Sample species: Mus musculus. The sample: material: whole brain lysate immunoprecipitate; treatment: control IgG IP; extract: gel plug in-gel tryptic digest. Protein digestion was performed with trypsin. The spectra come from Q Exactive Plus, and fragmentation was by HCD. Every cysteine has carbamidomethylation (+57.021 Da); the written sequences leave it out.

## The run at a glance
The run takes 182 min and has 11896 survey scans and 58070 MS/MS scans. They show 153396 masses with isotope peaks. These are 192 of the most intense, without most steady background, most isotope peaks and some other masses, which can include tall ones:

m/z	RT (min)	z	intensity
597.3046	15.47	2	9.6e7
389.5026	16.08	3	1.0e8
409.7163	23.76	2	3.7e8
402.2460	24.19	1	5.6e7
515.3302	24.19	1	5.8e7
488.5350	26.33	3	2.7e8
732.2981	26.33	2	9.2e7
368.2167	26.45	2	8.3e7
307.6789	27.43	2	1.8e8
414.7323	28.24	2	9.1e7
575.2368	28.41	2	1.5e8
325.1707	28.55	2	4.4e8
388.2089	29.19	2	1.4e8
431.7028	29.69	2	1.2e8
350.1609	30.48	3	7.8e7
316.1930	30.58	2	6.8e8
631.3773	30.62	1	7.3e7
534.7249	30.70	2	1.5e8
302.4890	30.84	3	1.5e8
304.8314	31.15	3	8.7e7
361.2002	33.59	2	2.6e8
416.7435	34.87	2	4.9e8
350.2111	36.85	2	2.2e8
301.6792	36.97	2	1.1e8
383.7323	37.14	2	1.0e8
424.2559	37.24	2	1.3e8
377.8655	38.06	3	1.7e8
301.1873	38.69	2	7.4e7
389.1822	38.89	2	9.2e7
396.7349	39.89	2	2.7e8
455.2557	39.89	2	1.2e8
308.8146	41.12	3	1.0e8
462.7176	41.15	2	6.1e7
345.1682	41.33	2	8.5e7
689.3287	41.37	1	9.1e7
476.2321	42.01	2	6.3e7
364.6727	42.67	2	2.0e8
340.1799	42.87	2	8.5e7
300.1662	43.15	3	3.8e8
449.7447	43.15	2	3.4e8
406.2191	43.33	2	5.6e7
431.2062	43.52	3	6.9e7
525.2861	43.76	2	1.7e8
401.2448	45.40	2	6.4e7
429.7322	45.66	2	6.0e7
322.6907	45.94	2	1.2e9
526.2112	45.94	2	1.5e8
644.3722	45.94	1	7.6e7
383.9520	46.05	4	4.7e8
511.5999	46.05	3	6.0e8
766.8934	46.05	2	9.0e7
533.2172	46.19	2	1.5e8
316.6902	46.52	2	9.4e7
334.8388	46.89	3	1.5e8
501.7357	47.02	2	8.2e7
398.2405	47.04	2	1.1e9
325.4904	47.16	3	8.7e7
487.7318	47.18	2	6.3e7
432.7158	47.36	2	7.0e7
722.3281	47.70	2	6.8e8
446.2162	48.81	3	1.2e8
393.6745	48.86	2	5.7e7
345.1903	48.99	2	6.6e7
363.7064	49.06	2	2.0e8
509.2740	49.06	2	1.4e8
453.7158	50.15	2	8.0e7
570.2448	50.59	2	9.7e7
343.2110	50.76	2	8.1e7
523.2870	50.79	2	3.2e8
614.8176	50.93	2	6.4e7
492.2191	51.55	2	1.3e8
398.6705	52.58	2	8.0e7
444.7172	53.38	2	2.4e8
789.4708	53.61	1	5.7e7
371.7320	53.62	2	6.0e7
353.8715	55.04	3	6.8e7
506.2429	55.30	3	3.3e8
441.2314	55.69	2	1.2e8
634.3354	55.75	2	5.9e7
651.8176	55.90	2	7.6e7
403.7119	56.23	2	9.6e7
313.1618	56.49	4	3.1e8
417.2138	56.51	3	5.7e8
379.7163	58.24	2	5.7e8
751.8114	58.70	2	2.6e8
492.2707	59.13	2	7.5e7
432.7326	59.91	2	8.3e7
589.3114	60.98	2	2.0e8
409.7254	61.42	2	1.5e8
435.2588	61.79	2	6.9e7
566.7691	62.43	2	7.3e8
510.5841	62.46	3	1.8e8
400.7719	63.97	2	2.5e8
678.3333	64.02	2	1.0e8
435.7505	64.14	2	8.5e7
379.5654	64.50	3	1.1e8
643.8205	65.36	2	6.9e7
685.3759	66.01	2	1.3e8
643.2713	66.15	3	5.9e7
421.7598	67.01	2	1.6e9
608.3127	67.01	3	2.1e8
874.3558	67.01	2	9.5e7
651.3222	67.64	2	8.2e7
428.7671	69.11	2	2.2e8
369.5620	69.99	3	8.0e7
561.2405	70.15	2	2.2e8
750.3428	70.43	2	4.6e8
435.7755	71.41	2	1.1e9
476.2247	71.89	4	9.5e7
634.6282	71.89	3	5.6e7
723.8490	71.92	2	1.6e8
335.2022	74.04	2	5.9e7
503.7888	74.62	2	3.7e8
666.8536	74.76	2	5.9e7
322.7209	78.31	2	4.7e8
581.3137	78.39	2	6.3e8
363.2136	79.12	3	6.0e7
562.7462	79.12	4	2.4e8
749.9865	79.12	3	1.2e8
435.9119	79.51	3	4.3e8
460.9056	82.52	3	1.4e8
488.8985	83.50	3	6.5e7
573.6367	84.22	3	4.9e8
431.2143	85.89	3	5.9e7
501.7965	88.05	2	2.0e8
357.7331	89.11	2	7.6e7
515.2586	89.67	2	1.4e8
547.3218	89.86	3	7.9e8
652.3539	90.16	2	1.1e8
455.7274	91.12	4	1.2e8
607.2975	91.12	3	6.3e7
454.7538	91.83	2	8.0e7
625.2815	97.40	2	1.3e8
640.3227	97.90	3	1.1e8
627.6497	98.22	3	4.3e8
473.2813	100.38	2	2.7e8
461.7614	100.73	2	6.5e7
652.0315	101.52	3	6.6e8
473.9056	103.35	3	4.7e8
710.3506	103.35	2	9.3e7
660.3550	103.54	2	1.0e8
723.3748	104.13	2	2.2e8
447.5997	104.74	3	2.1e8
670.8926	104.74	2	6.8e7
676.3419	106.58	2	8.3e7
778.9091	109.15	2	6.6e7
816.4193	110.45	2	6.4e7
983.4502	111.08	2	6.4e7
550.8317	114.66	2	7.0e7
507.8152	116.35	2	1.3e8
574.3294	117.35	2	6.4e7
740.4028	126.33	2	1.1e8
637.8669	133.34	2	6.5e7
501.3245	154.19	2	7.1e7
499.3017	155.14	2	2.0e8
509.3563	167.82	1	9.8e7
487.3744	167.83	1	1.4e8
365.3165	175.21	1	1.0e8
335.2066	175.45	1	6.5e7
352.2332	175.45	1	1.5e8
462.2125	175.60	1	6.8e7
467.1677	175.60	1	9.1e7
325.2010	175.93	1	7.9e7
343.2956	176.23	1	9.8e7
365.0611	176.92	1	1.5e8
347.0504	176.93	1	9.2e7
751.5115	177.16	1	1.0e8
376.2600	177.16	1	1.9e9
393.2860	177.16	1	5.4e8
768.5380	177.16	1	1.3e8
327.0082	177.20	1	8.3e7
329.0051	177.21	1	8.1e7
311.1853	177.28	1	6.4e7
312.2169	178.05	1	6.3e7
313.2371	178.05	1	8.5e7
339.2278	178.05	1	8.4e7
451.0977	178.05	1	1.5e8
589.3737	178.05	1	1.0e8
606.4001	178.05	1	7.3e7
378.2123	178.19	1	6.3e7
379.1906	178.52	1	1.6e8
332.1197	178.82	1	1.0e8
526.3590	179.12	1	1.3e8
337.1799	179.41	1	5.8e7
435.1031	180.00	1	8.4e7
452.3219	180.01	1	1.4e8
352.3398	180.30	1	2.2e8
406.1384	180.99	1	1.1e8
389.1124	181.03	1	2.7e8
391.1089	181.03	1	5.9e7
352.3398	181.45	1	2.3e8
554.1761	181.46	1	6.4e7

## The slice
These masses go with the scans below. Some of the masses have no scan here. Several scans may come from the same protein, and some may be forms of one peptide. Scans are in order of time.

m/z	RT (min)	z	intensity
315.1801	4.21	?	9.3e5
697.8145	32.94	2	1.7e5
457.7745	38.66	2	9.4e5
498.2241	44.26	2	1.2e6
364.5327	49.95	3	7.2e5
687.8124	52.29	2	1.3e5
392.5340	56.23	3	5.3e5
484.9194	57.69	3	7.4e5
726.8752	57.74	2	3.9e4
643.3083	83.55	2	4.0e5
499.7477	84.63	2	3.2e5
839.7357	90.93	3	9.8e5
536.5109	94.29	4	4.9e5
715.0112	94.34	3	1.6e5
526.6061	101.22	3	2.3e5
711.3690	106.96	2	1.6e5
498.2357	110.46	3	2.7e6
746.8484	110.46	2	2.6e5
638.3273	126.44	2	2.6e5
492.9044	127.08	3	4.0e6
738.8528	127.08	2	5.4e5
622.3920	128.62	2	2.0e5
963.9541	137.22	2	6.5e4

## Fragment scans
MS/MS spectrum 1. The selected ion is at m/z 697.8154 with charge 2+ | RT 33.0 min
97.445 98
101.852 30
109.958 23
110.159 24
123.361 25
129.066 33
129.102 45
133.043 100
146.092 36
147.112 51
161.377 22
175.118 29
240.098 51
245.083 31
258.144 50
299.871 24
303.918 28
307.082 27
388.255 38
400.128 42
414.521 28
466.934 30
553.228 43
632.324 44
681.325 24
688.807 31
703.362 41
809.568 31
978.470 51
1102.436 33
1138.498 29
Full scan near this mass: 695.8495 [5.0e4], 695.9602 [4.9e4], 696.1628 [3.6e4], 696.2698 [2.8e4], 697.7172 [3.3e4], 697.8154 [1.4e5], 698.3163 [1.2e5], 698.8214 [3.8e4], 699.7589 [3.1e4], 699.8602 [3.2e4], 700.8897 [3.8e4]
Rank 1: QQCSSTAEDLQK
Chance of being right: 0.99
Marked peaks: 129.10 y1-H2O; 133.04 imm C(cam); 147.11 y1; 240.10 b2-NH3; 258.14 y2-NH3; 388.26 y3; 400.13 b3-NH3; 632.32 y5; 688.81 parent-H2O²⁺; 703.36 y6; 978.47 y9; 1102.44 b10-H2O; 1138.50 y10

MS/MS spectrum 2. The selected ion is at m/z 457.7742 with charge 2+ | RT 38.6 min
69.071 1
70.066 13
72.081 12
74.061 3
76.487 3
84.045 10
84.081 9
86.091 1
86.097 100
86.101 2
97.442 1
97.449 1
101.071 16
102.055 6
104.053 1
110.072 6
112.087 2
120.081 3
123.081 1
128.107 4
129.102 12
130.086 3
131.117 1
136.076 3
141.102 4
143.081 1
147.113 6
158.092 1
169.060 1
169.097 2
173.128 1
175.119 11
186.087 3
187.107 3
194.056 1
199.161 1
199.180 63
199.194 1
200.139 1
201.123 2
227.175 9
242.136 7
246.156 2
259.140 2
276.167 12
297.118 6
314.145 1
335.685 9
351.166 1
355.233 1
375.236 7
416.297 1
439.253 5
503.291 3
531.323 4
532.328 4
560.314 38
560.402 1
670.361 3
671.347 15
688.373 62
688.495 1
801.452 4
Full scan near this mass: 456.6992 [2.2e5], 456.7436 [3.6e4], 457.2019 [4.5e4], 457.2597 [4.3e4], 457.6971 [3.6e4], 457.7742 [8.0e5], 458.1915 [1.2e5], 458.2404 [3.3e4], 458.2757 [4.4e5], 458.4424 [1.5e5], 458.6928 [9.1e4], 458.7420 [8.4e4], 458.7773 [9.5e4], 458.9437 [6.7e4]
Rank 1: LIQGQVTR
Chance of being right: 0.99
Marked peaks: 72.08 imm V; 74.06 imm T; 84.05 imm Q-NH3; 86.10 imm L/I; 101.07 imm Q; 112.09 imm R-NH3; 158.09 y1-NH3; 173.13 int VT-CO; 175.12 y1; 186.09 int QG; 199.18 a2; 201.12 int VT; 227.18 b2; 259.14 y2-NH3; 276.17 y2; 314.15 int QGQ; 335.69 y6-H2O²⁺; 355.23 b3; 375.24 y3; 503.29 y4; 560.31 y5; 670.36 y6-H2O; 671.35 y6-NH3; 688.37 y6; 801.45 y7

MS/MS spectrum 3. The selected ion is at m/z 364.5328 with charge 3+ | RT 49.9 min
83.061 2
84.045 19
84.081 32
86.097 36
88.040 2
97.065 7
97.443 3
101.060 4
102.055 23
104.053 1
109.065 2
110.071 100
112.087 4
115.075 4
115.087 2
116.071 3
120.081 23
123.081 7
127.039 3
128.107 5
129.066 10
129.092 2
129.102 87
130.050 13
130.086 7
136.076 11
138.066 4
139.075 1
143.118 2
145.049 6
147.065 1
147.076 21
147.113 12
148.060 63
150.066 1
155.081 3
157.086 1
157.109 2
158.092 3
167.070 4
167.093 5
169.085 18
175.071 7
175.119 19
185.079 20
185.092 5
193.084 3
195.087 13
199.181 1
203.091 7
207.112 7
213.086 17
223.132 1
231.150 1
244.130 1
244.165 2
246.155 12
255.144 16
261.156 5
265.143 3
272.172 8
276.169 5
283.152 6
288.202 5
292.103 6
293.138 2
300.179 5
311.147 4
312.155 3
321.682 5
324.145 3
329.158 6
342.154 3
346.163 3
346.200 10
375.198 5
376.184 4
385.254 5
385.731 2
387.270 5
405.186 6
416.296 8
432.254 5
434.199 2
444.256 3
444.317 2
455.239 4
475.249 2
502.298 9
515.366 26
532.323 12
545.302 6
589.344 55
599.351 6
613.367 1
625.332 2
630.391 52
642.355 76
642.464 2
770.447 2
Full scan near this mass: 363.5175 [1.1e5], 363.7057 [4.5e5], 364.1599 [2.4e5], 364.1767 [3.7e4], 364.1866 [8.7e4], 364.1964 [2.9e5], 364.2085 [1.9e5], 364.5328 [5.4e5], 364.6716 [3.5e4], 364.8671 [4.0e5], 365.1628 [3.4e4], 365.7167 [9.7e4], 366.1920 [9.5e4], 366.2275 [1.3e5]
Rank 1: SSFKPGLEAR
Chance of being right: 0.99
Marked peaks: 84.05 imm E-H2O; 84.08 imm K-NH3; 86.10 imm L/I; 102.06 imm E; 112.09 imm R-NH3; 120.08 imm F; 147.08 a2; 157.11 y1-H2O; 158.09 y1-NH3; 175.07 b2; 175.12 y1; 246.16 y2; 265.14 b5-H2O²⁺; 321.68 y6²⁺; 375.20 y3; 385.73 y7²⁺; 545.30 y5; 625.33 y6-NH3; 642.36 y6; 770.45 y7

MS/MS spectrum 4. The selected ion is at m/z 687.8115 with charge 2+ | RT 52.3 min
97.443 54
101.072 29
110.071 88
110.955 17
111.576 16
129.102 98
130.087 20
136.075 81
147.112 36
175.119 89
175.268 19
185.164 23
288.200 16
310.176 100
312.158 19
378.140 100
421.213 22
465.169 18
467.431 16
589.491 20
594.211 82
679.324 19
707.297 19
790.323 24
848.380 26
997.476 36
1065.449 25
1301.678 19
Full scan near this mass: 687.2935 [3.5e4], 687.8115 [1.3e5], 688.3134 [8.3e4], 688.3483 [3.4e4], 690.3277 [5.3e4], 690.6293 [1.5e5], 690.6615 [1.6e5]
Rank 1: [Gln->pyro-Glu]-QEHSELTEQYK
Chance of being right: 0.99
Marked peaks: 101.07 imm Q; 110.07 imm H; 129.10 y1-H2O; 130.09 y1-NH3; 136.08 imm Y; 147.11 y1; 310.18 y2; 378.14 b3; 421.21 y3-NH3; 465.17 b4; 594.21 b5; 707.30 b6; 790.32 b7-H2O; 997.48 y8; 1065.45 b9

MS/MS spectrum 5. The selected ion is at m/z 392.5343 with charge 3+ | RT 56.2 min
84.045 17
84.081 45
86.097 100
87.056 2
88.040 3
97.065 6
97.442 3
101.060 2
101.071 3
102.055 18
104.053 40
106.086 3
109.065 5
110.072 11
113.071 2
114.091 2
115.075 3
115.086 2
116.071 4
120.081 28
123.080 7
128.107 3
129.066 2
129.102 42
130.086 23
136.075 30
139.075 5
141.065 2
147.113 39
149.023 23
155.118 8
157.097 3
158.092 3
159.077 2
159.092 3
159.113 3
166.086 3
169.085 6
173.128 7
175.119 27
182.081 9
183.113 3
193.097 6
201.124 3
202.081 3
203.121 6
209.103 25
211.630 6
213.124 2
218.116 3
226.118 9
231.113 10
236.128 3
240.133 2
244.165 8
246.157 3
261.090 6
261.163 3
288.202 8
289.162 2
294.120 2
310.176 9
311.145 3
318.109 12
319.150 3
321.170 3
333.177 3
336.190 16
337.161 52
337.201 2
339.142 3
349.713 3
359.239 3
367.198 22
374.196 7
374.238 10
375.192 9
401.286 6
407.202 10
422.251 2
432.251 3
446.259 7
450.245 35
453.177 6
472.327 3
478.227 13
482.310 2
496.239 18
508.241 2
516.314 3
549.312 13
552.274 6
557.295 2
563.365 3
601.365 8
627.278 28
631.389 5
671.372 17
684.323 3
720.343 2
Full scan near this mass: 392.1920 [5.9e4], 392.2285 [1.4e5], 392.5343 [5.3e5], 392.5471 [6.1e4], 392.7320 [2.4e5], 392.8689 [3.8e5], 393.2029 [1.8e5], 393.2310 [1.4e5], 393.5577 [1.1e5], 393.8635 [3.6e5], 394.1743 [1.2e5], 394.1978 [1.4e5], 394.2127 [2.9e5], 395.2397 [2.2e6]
Rank 1: AHQLVMEGYK
Chance of being right: 0.99
Marked peaks: 84.05 imm E-H2O; 84.08 imm K-NH3; 86.10 imm L/I; 101.07 imm Q; 102.06 imm E; 104.05 imm M; 110.07 imm H; 129.10 y1-H2O; 130.09 y1-NH3; 136.08 imm Y; 147.11 y1; 169.09 b3²⁺; 209.10 b2; 261.09 int ME; 310.18 y2; 318.11 int MEG; 319.15 b3-H2O; 337.16 b3; 367.20 y3; 422.25 a4; 450.25 b4; 478.23 y4-H2O; 496.24 y4; 549.31 b5; 627.28 y5

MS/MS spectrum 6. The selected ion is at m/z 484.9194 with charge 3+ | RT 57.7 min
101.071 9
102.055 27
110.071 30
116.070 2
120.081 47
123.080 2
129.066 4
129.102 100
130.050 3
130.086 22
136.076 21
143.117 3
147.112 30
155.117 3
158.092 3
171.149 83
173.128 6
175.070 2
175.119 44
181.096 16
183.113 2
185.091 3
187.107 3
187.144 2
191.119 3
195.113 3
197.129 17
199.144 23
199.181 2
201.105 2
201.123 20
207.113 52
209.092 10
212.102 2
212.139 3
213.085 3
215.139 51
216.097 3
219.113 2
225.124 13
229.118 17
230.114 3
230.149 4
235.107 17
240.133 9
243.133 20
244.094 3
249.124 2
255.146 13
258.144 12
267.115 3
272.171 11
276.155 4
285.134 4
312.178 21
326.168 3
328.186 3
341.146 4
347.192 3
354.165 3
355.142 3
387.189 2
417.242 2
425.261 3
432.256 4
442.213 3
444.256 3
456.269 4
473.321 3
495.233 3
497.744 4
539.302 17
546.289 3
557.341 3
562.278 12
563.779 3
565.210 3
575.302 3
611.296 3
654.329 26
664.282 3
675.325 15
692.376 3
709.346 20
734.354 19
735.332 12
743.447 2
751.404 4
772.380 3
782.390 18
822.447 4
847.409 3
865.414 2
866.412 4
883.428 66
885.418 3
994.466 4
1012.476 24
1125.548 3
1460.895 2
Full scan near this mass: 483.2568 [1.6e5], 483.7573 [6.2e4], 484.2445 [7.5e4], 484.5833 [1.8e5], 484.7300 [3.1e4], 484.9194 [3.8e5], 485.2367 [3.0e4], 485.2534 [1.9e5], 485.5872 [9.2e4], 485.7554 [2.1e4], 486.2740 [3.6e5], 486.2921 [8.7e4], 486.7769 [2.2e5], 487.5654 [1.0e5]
Rank 1: VVELETQDNIHR
Chance of being right: 0.99
Marked peaks: 101.07 imm Q; 102.06 imm E; 110.07 imm H; 158.09 y1-NH3; 171.15 a2; 175.12 y1; 199.14 b2; 312.18 y2; 328.19 b3; 425.26 y3; 497.74 y8-H2O²⁺; 539.30 y4; 654.33 y5; 782.39 y6; 865.41 y7-H2O; 866.41 y7-NH3; 883.43 y7; 994.47 y8-H2O; 1012.48 y8; 1125.55 y9

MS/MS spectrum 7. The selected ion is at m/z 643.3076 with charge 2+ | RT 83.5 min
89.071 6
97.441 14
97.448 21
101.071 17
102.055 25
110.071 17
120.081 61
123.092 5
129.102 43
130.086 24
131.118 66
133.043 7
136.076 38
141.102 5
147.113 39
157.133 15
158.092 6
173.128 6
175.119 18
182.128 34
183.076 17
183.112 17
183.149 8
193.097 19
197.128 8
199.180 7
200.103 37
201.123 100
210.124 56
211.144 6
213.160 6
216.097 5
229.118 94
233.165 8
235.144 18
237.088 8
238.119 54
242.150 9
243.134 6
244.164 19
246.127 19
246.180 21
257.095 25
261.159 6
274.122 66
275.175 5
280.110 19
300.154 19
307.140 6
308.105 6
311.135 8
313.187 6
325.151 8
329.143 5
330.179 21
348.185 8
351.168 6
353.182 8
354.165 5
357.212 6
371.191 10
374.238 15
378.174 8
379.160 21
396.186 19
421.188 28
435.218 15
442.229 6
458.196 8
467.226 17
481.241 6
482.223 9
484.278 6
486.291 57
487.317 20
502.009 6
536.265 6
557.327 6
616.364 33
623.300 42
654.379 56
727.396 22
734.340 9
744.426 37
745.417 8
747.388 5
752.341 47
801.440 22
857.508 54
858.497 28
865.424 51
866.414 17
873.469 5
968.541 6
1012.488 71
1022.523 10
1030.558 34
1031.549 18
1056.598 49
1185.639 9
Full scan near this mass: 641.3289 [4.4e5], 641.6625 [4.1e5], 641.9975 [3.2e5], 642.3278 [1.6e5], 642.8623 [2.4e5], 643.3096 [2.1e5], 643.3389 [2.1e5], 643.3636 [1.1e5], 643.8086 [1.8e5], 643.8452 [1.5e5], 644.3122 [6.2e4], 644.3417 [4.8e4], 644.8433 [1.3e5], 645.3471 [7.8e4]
Rank 1: LCFLESTSNSK
Chance of being right: 0.99
Marked peaks: 102.06 imm E; 120.08 imm F; 129.10 y1-H2O; 130.09 y1-NH3; 133.04 imm C(cam); 147.11 y1; 246.13 a2; 274.12 b2; 330.18 y3-H2O; 348.19 y3; 421.19 b3; 435.22 y4; 536.27 y5; 623.30 y6; 734.34 y7-H2O; 752.34 y7; 865.42 y8; 1012.49 y9

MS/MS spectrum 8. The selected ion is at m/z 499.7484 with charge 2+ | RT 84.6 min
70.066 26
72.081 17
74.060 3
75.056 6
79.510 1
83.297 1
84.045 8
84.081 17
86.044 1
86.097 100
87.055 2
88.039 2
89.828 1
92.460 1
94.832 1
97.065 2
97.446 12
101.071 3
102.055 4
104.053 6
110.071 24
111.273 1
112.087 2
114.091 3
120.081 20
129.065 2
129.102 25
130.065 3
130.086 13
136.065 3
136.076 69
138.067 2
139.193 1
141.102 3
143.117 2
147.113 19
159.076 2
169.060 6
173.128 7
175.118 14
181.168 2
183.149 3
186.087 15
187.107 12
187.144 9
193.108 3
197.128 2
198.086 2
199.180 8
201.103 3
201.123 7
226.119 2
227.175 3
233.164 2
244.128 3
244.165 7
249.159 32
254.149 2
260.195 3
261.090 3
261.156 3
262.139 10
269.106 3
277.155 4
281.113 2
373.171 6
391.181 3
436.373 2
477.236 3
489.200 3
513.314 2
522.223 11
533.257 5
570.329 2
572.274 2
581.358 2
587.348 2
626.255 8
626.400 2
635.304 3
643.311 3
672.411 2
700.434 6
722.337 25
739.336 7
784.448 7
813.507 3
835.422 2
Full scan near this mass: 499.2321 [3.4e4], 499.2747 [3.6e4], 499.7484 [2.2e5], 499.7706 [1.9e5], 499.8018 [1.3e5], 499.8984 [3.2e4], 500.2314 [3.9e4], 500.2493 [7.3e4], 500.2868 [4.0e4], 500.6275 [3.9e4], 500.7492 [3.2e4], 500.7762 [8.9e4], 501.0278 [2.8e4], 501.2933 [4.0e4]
Rank 1: YLSLMEDK
Chance of being right: 0.99
Marked peaks: 84.05 imm E-H2O; 84.08 imm K-NH3; 86.10 imm L/I; 88.04 imm D; 102.06 imm E; 104.05 imm M; 129.10 y1-H2O; 130.09 y1-NH3; 136.08 imm Y; 147.11 y1; 173.13 int LS-CO; 201.12 int LS; 244.13 y2-H2O; 249.16 a2; 261.09 int ME; 262.14 y2; 277.16 b2; 373.17 y3-H2O; 391.18 y3; 489.20 int LMED; 522.22 y4; 635.30 y5; 722.34 y6; 835.42 y7

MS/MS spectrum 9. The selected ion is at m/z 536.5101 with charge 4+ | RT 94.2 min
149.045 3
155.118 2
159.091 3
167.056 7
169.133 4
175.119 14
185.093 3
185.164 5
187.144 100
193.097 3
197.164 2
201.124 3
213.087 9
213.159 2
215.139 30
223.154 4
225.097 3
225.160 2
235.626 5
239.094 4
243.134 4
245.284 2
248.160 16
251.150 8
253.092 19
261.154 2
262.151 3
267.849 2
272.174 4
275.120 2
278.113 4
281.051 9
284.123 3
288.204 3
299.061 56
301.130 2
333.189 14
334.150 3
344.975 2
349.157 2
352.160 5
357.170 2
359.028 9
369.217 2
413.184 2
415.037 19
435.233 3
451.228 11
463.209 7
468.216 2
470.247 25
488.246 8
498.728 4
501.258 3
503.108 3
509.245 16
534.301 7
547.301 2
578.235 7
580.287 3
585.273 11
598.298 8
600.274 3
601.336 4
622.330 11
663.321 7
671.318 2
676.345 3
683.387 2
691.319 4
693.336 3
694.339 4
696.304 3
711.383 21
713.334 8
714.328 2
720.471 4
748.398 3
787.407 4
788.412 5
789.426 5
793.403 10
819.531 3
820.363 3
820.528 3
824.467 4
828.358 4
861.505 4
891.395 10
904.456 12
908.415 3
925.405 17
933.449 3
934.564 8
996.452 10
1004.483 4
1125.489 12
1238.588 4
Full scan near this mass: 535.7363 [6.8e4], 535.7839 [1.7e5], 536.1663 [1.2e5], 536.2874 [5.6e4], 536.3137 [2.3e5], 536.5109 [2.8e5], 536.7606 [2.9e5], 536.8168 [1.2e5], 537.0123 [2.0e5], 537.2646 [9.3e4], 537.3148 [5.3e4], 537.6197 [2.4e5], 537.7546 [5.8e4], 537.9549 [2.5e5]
Rank 1: TLLGYGYHLEAPDQDHASR
Chance of being right: 0.99
Marked peaks: 175.12 y1; 187.14 a2; 215.14 b2; 235.63 y4²⁺; 262.15 y2; 278.11 int GYG; 284.12 int APD; 333.19 y3; 357.17 y6²⁺; 463.21 y8²⁺; 470.25 y4; 498.73 y9²⁺; 585.27 y5; 696.30 y6-NH3; 713.33 y6; 828.36 y7; 908.42 y16²⁺; 925.41 y8; 996.45 y9; 1125.49 y10; 1238.59 y11
Probable second peptide in the scan: HDVVFLITK, charge 2, m/z 536.31; its peaks: 248.16 y2; 253.09 b2; 352.16 b3; 451.23 b4; 598.30 b5; 711.38 b6; 819.53 y7; 824.47 b7; 934.56 y8

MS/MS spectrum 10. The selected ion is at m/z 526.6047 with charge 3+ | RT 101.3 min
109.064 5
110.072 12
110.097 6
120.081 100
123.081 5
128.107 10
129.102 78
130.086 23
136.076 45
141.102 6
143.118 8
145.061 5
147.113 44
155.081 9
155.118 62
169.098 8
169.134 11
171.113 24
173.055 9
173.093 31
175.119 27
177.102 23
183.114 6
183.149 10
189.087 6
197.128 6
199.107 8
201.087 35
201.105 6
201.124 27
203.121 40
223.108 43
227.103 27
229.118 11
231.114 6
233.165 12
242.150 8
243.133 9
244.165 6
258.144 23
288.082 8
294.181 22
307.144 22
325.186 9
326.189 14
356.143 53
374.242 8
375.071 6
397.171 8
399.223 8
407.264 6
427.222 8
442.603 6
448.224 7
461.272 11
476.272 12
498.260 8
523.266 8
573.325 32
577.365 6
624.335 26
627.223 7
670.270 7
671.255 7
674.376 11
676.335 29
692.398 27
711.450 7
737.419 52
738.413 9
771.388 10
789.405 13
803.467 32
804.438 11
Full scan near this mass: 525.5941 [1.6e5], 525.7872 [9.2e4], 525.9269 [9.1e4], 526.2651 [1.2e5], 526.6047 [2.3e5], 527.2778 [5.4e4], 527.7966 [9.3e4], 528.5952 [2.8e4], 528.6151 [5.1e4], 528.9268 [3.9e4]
Rank 1: GFKDLDLDTPSIEK
Chance of being right: 0.90
Marked peaks: 120.08 imm F; 129.10 y1-H2O; 130.09 y1-NH3; 147.11 y1; 177.10 a2; 258.14 y2-H2O; 399.22 int TPSI; 427.22 int LDTP; 448.22 b4; 476.27 y4; 573.33 y5; 674.38 y6; 676.34 b6; 771.39 y7-H2O; 789.41 b7

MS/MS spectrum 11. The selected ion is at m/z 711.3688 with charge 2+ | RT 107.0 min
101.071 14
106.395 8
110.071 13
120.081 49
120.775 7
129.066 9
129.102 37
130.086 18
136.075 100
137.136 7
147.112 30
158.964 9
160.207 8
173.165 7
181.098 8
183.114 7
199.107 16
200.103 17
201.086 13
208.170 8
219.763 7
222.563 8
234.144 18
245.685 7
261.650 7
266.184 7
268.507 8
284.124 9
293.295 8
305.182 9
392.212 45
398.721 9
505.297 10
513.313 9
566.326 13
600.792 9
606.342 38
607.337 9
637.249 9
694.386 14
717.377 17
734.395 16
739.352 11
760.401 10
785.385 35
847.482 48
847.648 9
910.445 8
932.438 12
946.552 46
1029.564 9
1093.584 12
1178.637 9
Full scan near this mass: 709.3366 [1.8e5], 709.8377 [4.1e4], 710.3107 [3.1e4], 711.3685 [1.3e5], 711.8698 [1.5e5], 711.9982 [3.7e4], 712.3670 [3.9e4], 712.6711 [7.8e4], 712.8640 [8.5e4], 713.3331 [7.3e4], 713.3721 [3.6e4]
Rank 1: GAAEM[Oxidation]VLQTISASK
Chance of being right: 0.99
Marked peaks: 101.07 a2; 129.07 b2; 129.10 y1-H2O; 130.09 y1-NH3; 147.11 y1; 200.10 b3; 234.14 y2; 305.18 y3; 392.21 y4; 505.30 y5; 606.34 y6; 717.38 y7-NH3; 734.40 y7; 847.48 y8; 946.55 y9; 1093.58 y10

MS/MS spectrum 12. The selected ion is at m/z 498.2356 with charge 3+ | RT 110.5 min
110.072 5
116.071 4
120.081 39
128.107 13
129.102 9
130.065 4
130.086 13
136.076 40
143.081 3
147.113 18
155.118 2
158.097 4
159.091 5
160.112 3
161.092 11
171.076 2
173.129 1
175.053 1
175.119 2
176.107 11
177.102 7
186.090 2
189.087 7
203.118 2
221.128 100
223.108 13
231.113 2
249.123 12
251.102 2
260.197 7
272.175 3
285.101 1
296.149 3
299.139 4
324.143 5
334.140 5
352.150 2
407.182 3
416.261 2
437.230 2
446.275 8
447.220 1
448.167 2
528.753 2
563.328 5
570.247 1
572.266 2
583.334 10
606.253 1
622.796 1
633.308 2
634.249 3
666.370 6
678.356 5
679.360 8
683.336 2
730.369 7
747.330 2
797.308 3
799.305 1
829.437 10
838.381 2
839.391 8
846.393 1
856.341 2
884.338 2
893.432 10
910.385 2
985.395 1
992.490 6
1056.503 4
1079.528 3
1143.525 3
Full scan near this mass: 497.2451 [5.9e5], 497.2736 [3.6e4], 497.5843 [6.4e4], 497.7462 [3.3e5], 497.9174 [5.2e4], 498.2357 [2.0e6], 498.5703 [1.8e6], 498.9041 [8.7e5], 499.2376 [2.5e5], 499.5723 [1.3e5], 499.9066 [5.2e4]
Rank 1: TFTSYWM[Oxidation]QWVK
Chance of being right: 0.85
Lower-ranked matches: TFTSYW[Oxidation]MQWVK (0.05)
Too few site-determining ions to place the modification firmly.
Marked peaks, taking the likeliest candidate: 120.08 imm F; 129.10 y1-H2O; 130.09 y1-NH3; 136.08 imm Y; 147.11 y1; 159.09 imm W; 161.09 int TS-CO; 171.08 int TS-H2O; 189.09 int TS; 221.13 a2; 223.11 int SY-CO; 231.11 b2-H2O; 249.12 b2; 251.10 int SY; 334.14 int TSY-H2O; 352.15 int TSY; 447.22 y6²⁺; 528.75 y7²⁺; 572.27 y8²⁺; 622.80 y9²⁺; 829.44 y6-CH4SO; 893.43 y6; 1056.50 y7; 1079.53 y8-CH4SO; 1143.53 y8

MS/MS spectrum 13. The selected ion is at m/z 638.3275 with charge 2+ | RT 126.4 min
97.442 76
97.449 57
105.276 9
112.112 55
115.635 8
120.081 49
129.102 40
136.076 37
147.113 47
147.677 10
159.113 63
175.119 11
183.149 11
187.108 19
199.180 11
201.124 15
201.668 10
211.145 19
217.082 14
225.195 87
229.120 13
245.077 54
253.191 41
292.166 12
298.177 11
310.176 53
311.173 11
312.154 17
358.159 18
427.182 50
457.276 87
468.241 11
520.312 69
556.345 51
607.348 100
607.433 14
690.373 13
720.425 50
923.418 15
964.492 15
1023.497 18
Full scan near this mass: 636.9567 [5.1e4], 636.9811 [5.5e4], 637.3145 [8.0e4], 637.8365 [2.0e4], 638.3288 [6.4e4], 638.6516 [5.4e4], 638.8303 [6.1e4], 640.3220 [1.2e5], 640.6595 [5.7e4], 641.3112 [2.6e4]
Rank 1: [Gln->pyro-Glu]-QSLDELSPIYK
Chance of being right: 0.99
Marked peaks: 129.10 y1-H2O; 136.08 imm Y; 147.11 y1; 292.17 y2-H2O; 298.18 int LSP; 310.18 y2; 312.15 b3; 358.16 int LDE; 427.18 b4; 520.31 y4; 607.35 y5; 720.43 y6; 964.49 y8

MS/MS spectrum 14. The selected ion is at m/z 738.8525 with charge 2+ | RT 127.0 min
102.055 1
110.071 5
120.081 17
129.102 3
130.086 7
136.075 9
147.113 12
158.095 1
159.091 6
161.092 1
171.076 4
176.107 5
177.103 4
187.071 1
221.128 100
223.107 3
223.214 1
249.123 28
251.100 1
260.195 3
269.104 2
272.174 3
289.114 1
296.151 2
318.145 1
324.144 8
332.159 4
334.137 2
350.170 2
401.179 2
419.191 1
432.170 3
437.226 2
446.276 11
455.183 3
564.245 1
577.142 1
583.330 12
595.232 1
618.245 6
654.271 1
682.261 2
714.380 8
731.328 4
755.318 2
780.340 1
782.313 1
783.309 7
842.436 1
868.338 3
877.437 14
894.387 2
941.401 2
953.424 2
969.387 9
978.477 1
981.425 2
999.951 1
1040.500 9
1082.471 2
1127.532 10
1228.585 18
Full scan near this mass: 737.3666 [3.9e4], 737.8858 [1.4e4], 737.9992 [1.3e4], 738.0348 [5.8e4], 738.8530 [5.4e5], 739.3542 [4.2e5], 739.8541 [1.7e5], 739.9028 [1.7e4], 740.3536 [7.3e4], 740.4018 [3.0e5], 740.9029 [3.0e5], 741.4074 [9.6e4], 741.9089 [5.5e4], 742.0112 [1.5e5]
Against scan 12, the neutral mass is about 15.99 Da lighter. The peaks in common include scan 12's b2 and y1. Moved by the same mass: scan 12's y6 to 877.44, y7 to 1040.50, y8 to 1127.53.
Rank 1: TFTSYWMQWVK
Chance of being right: 0.99
Marked peaks: 120.08 imm F; 129.10 y1-H2O; 130.09 y1-NH3; 136.08 imm Y; 147.11 y1; 159.09 imm W; 221.13 a2; 223.11 int SY-CO; 249.12 b2; 251.10 int SY; 332.16 b3-H2O; 350.17 b3; 419.19 b4-H2O; 877.44 y6; 1040.50 y7; 1127.53 y8; 1228.59 y9

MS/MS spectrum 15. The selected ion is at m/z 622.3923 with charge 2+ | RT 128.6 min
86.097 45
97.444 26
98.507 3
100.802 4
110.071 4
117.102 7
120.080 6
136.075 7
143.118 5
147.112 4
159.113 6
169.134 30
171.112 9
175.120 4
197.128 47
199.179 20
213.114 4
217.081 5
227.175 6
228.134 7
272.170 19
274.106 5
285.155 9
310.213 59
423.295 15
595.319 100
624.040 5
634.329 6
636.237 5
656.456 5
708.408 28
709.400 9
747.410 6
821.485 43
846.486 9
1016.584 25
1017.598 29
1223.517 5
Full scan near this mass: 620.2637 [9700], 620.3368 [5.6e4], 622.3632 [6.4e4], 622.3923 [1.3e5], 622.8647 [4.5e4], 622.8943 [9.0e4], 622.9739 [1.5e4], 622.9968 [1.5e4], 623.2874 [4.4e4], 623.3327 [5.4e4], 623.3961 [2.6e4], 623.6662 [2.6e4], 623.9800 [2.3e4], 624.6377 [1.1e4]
Rank 1: LIPVILPPEPR
Chance of being right: 0.99
Marked peaks: 86.10 imm L/I; 169.13 int PV-CO; 175.12 y1; 197.13 int PV; 199.18 a2; 227.18 b2; 272.17 y2; 310.21 int IPV; 423.30 b4; 595.32 y5; 708.41 y6; 821.49 y7; 1017.60 y9

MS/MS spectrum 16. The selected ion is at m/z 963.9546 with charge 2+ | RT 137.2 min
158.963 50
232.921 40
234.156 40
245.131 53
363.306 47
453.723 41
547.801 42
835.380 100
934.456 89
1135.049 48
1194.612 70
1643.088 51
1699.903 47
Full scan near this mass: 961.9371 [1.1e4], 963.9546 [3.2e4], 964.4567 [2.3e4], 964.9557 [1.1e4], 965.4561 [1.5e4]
Rank 1: LMMNNEFIVPMTEETK
Chance of being right: 0.90
Marked peaks: 245.13 b2; 835.38 y7; 934.46 y8; 1194.61 y10

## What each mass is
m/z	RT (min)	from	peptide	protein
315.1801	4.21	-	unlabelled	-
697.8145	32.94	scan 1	QQCSSTAEDLQK	Evi5l
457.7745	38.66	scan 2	LIQGQVTR	Evi5l
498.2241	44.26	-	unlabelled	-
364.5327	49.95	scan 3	SSFKPGLEAR	Shank3
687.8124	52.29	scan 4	[Gln->pyro-Glu]-QEHSELTEQYK	Calcoco1
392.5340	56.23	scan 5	AHQLVMEGYK	Ppp4c
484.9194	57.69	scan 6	VVELETQDNIHR	Evi5l
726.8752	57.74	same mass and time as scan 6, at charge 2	VVELETQDNIHR	Evi5l
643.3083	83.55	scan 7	LCFLESTSNSK	Ryr2
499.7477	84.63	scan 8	YLSLMEDK	Ryr2
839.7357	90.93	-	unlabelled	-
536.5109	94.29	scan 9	TLLGYGYHLEAPDQDHASR	Ryr2
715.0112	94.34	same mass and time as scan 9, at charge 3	TLLGYGYHLEAPDQDHASR	Ryr2
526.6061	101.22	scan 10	GFKDLDLDTPSIEK	Ryr2
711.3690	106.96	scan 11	GAAEM[Oxidation]VLQTISASK	Ryr2
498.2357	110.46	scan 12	TFTSYWM[Oxidation]QWVK (site uncertain)	Ighv1-50
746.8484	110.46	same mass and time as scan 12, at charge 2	TFTSYWM[Oxidation]QWVK (site uncertain)	Ighv1-50
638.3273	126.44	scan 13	[Gln->pyro-Glu]-QSLDELSPIYK	Diras1
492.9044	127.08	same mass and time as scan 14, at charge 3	TFTSYWMQWVK	Ighv1-50
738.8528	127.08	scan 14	TFTSYWMQWVK	Ighv1-50
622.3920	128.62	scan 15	LIPVILPPEPR	Cracdl
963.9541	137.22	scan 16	LMMNNEFIVPMTEETK	Ryr2

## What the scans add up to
- Scans 1, 2 and 6: 3 peptides of Ecotropic viral integration site 5 like (Evi5l, H3BKQ3). These scans cover residues 409-416, 435-446 and 594-605 of its 808 residues.
- Scans 7, 8, 9, 10, 11 and 16: 6 peptides of Ryanodine receptor 2 (Ryr2, E9Q401). These scans cover residues 46-56, 305-312, 1056-1074, 1720-1735, 2905-2918 and 3734-3747 of its 4966 residues.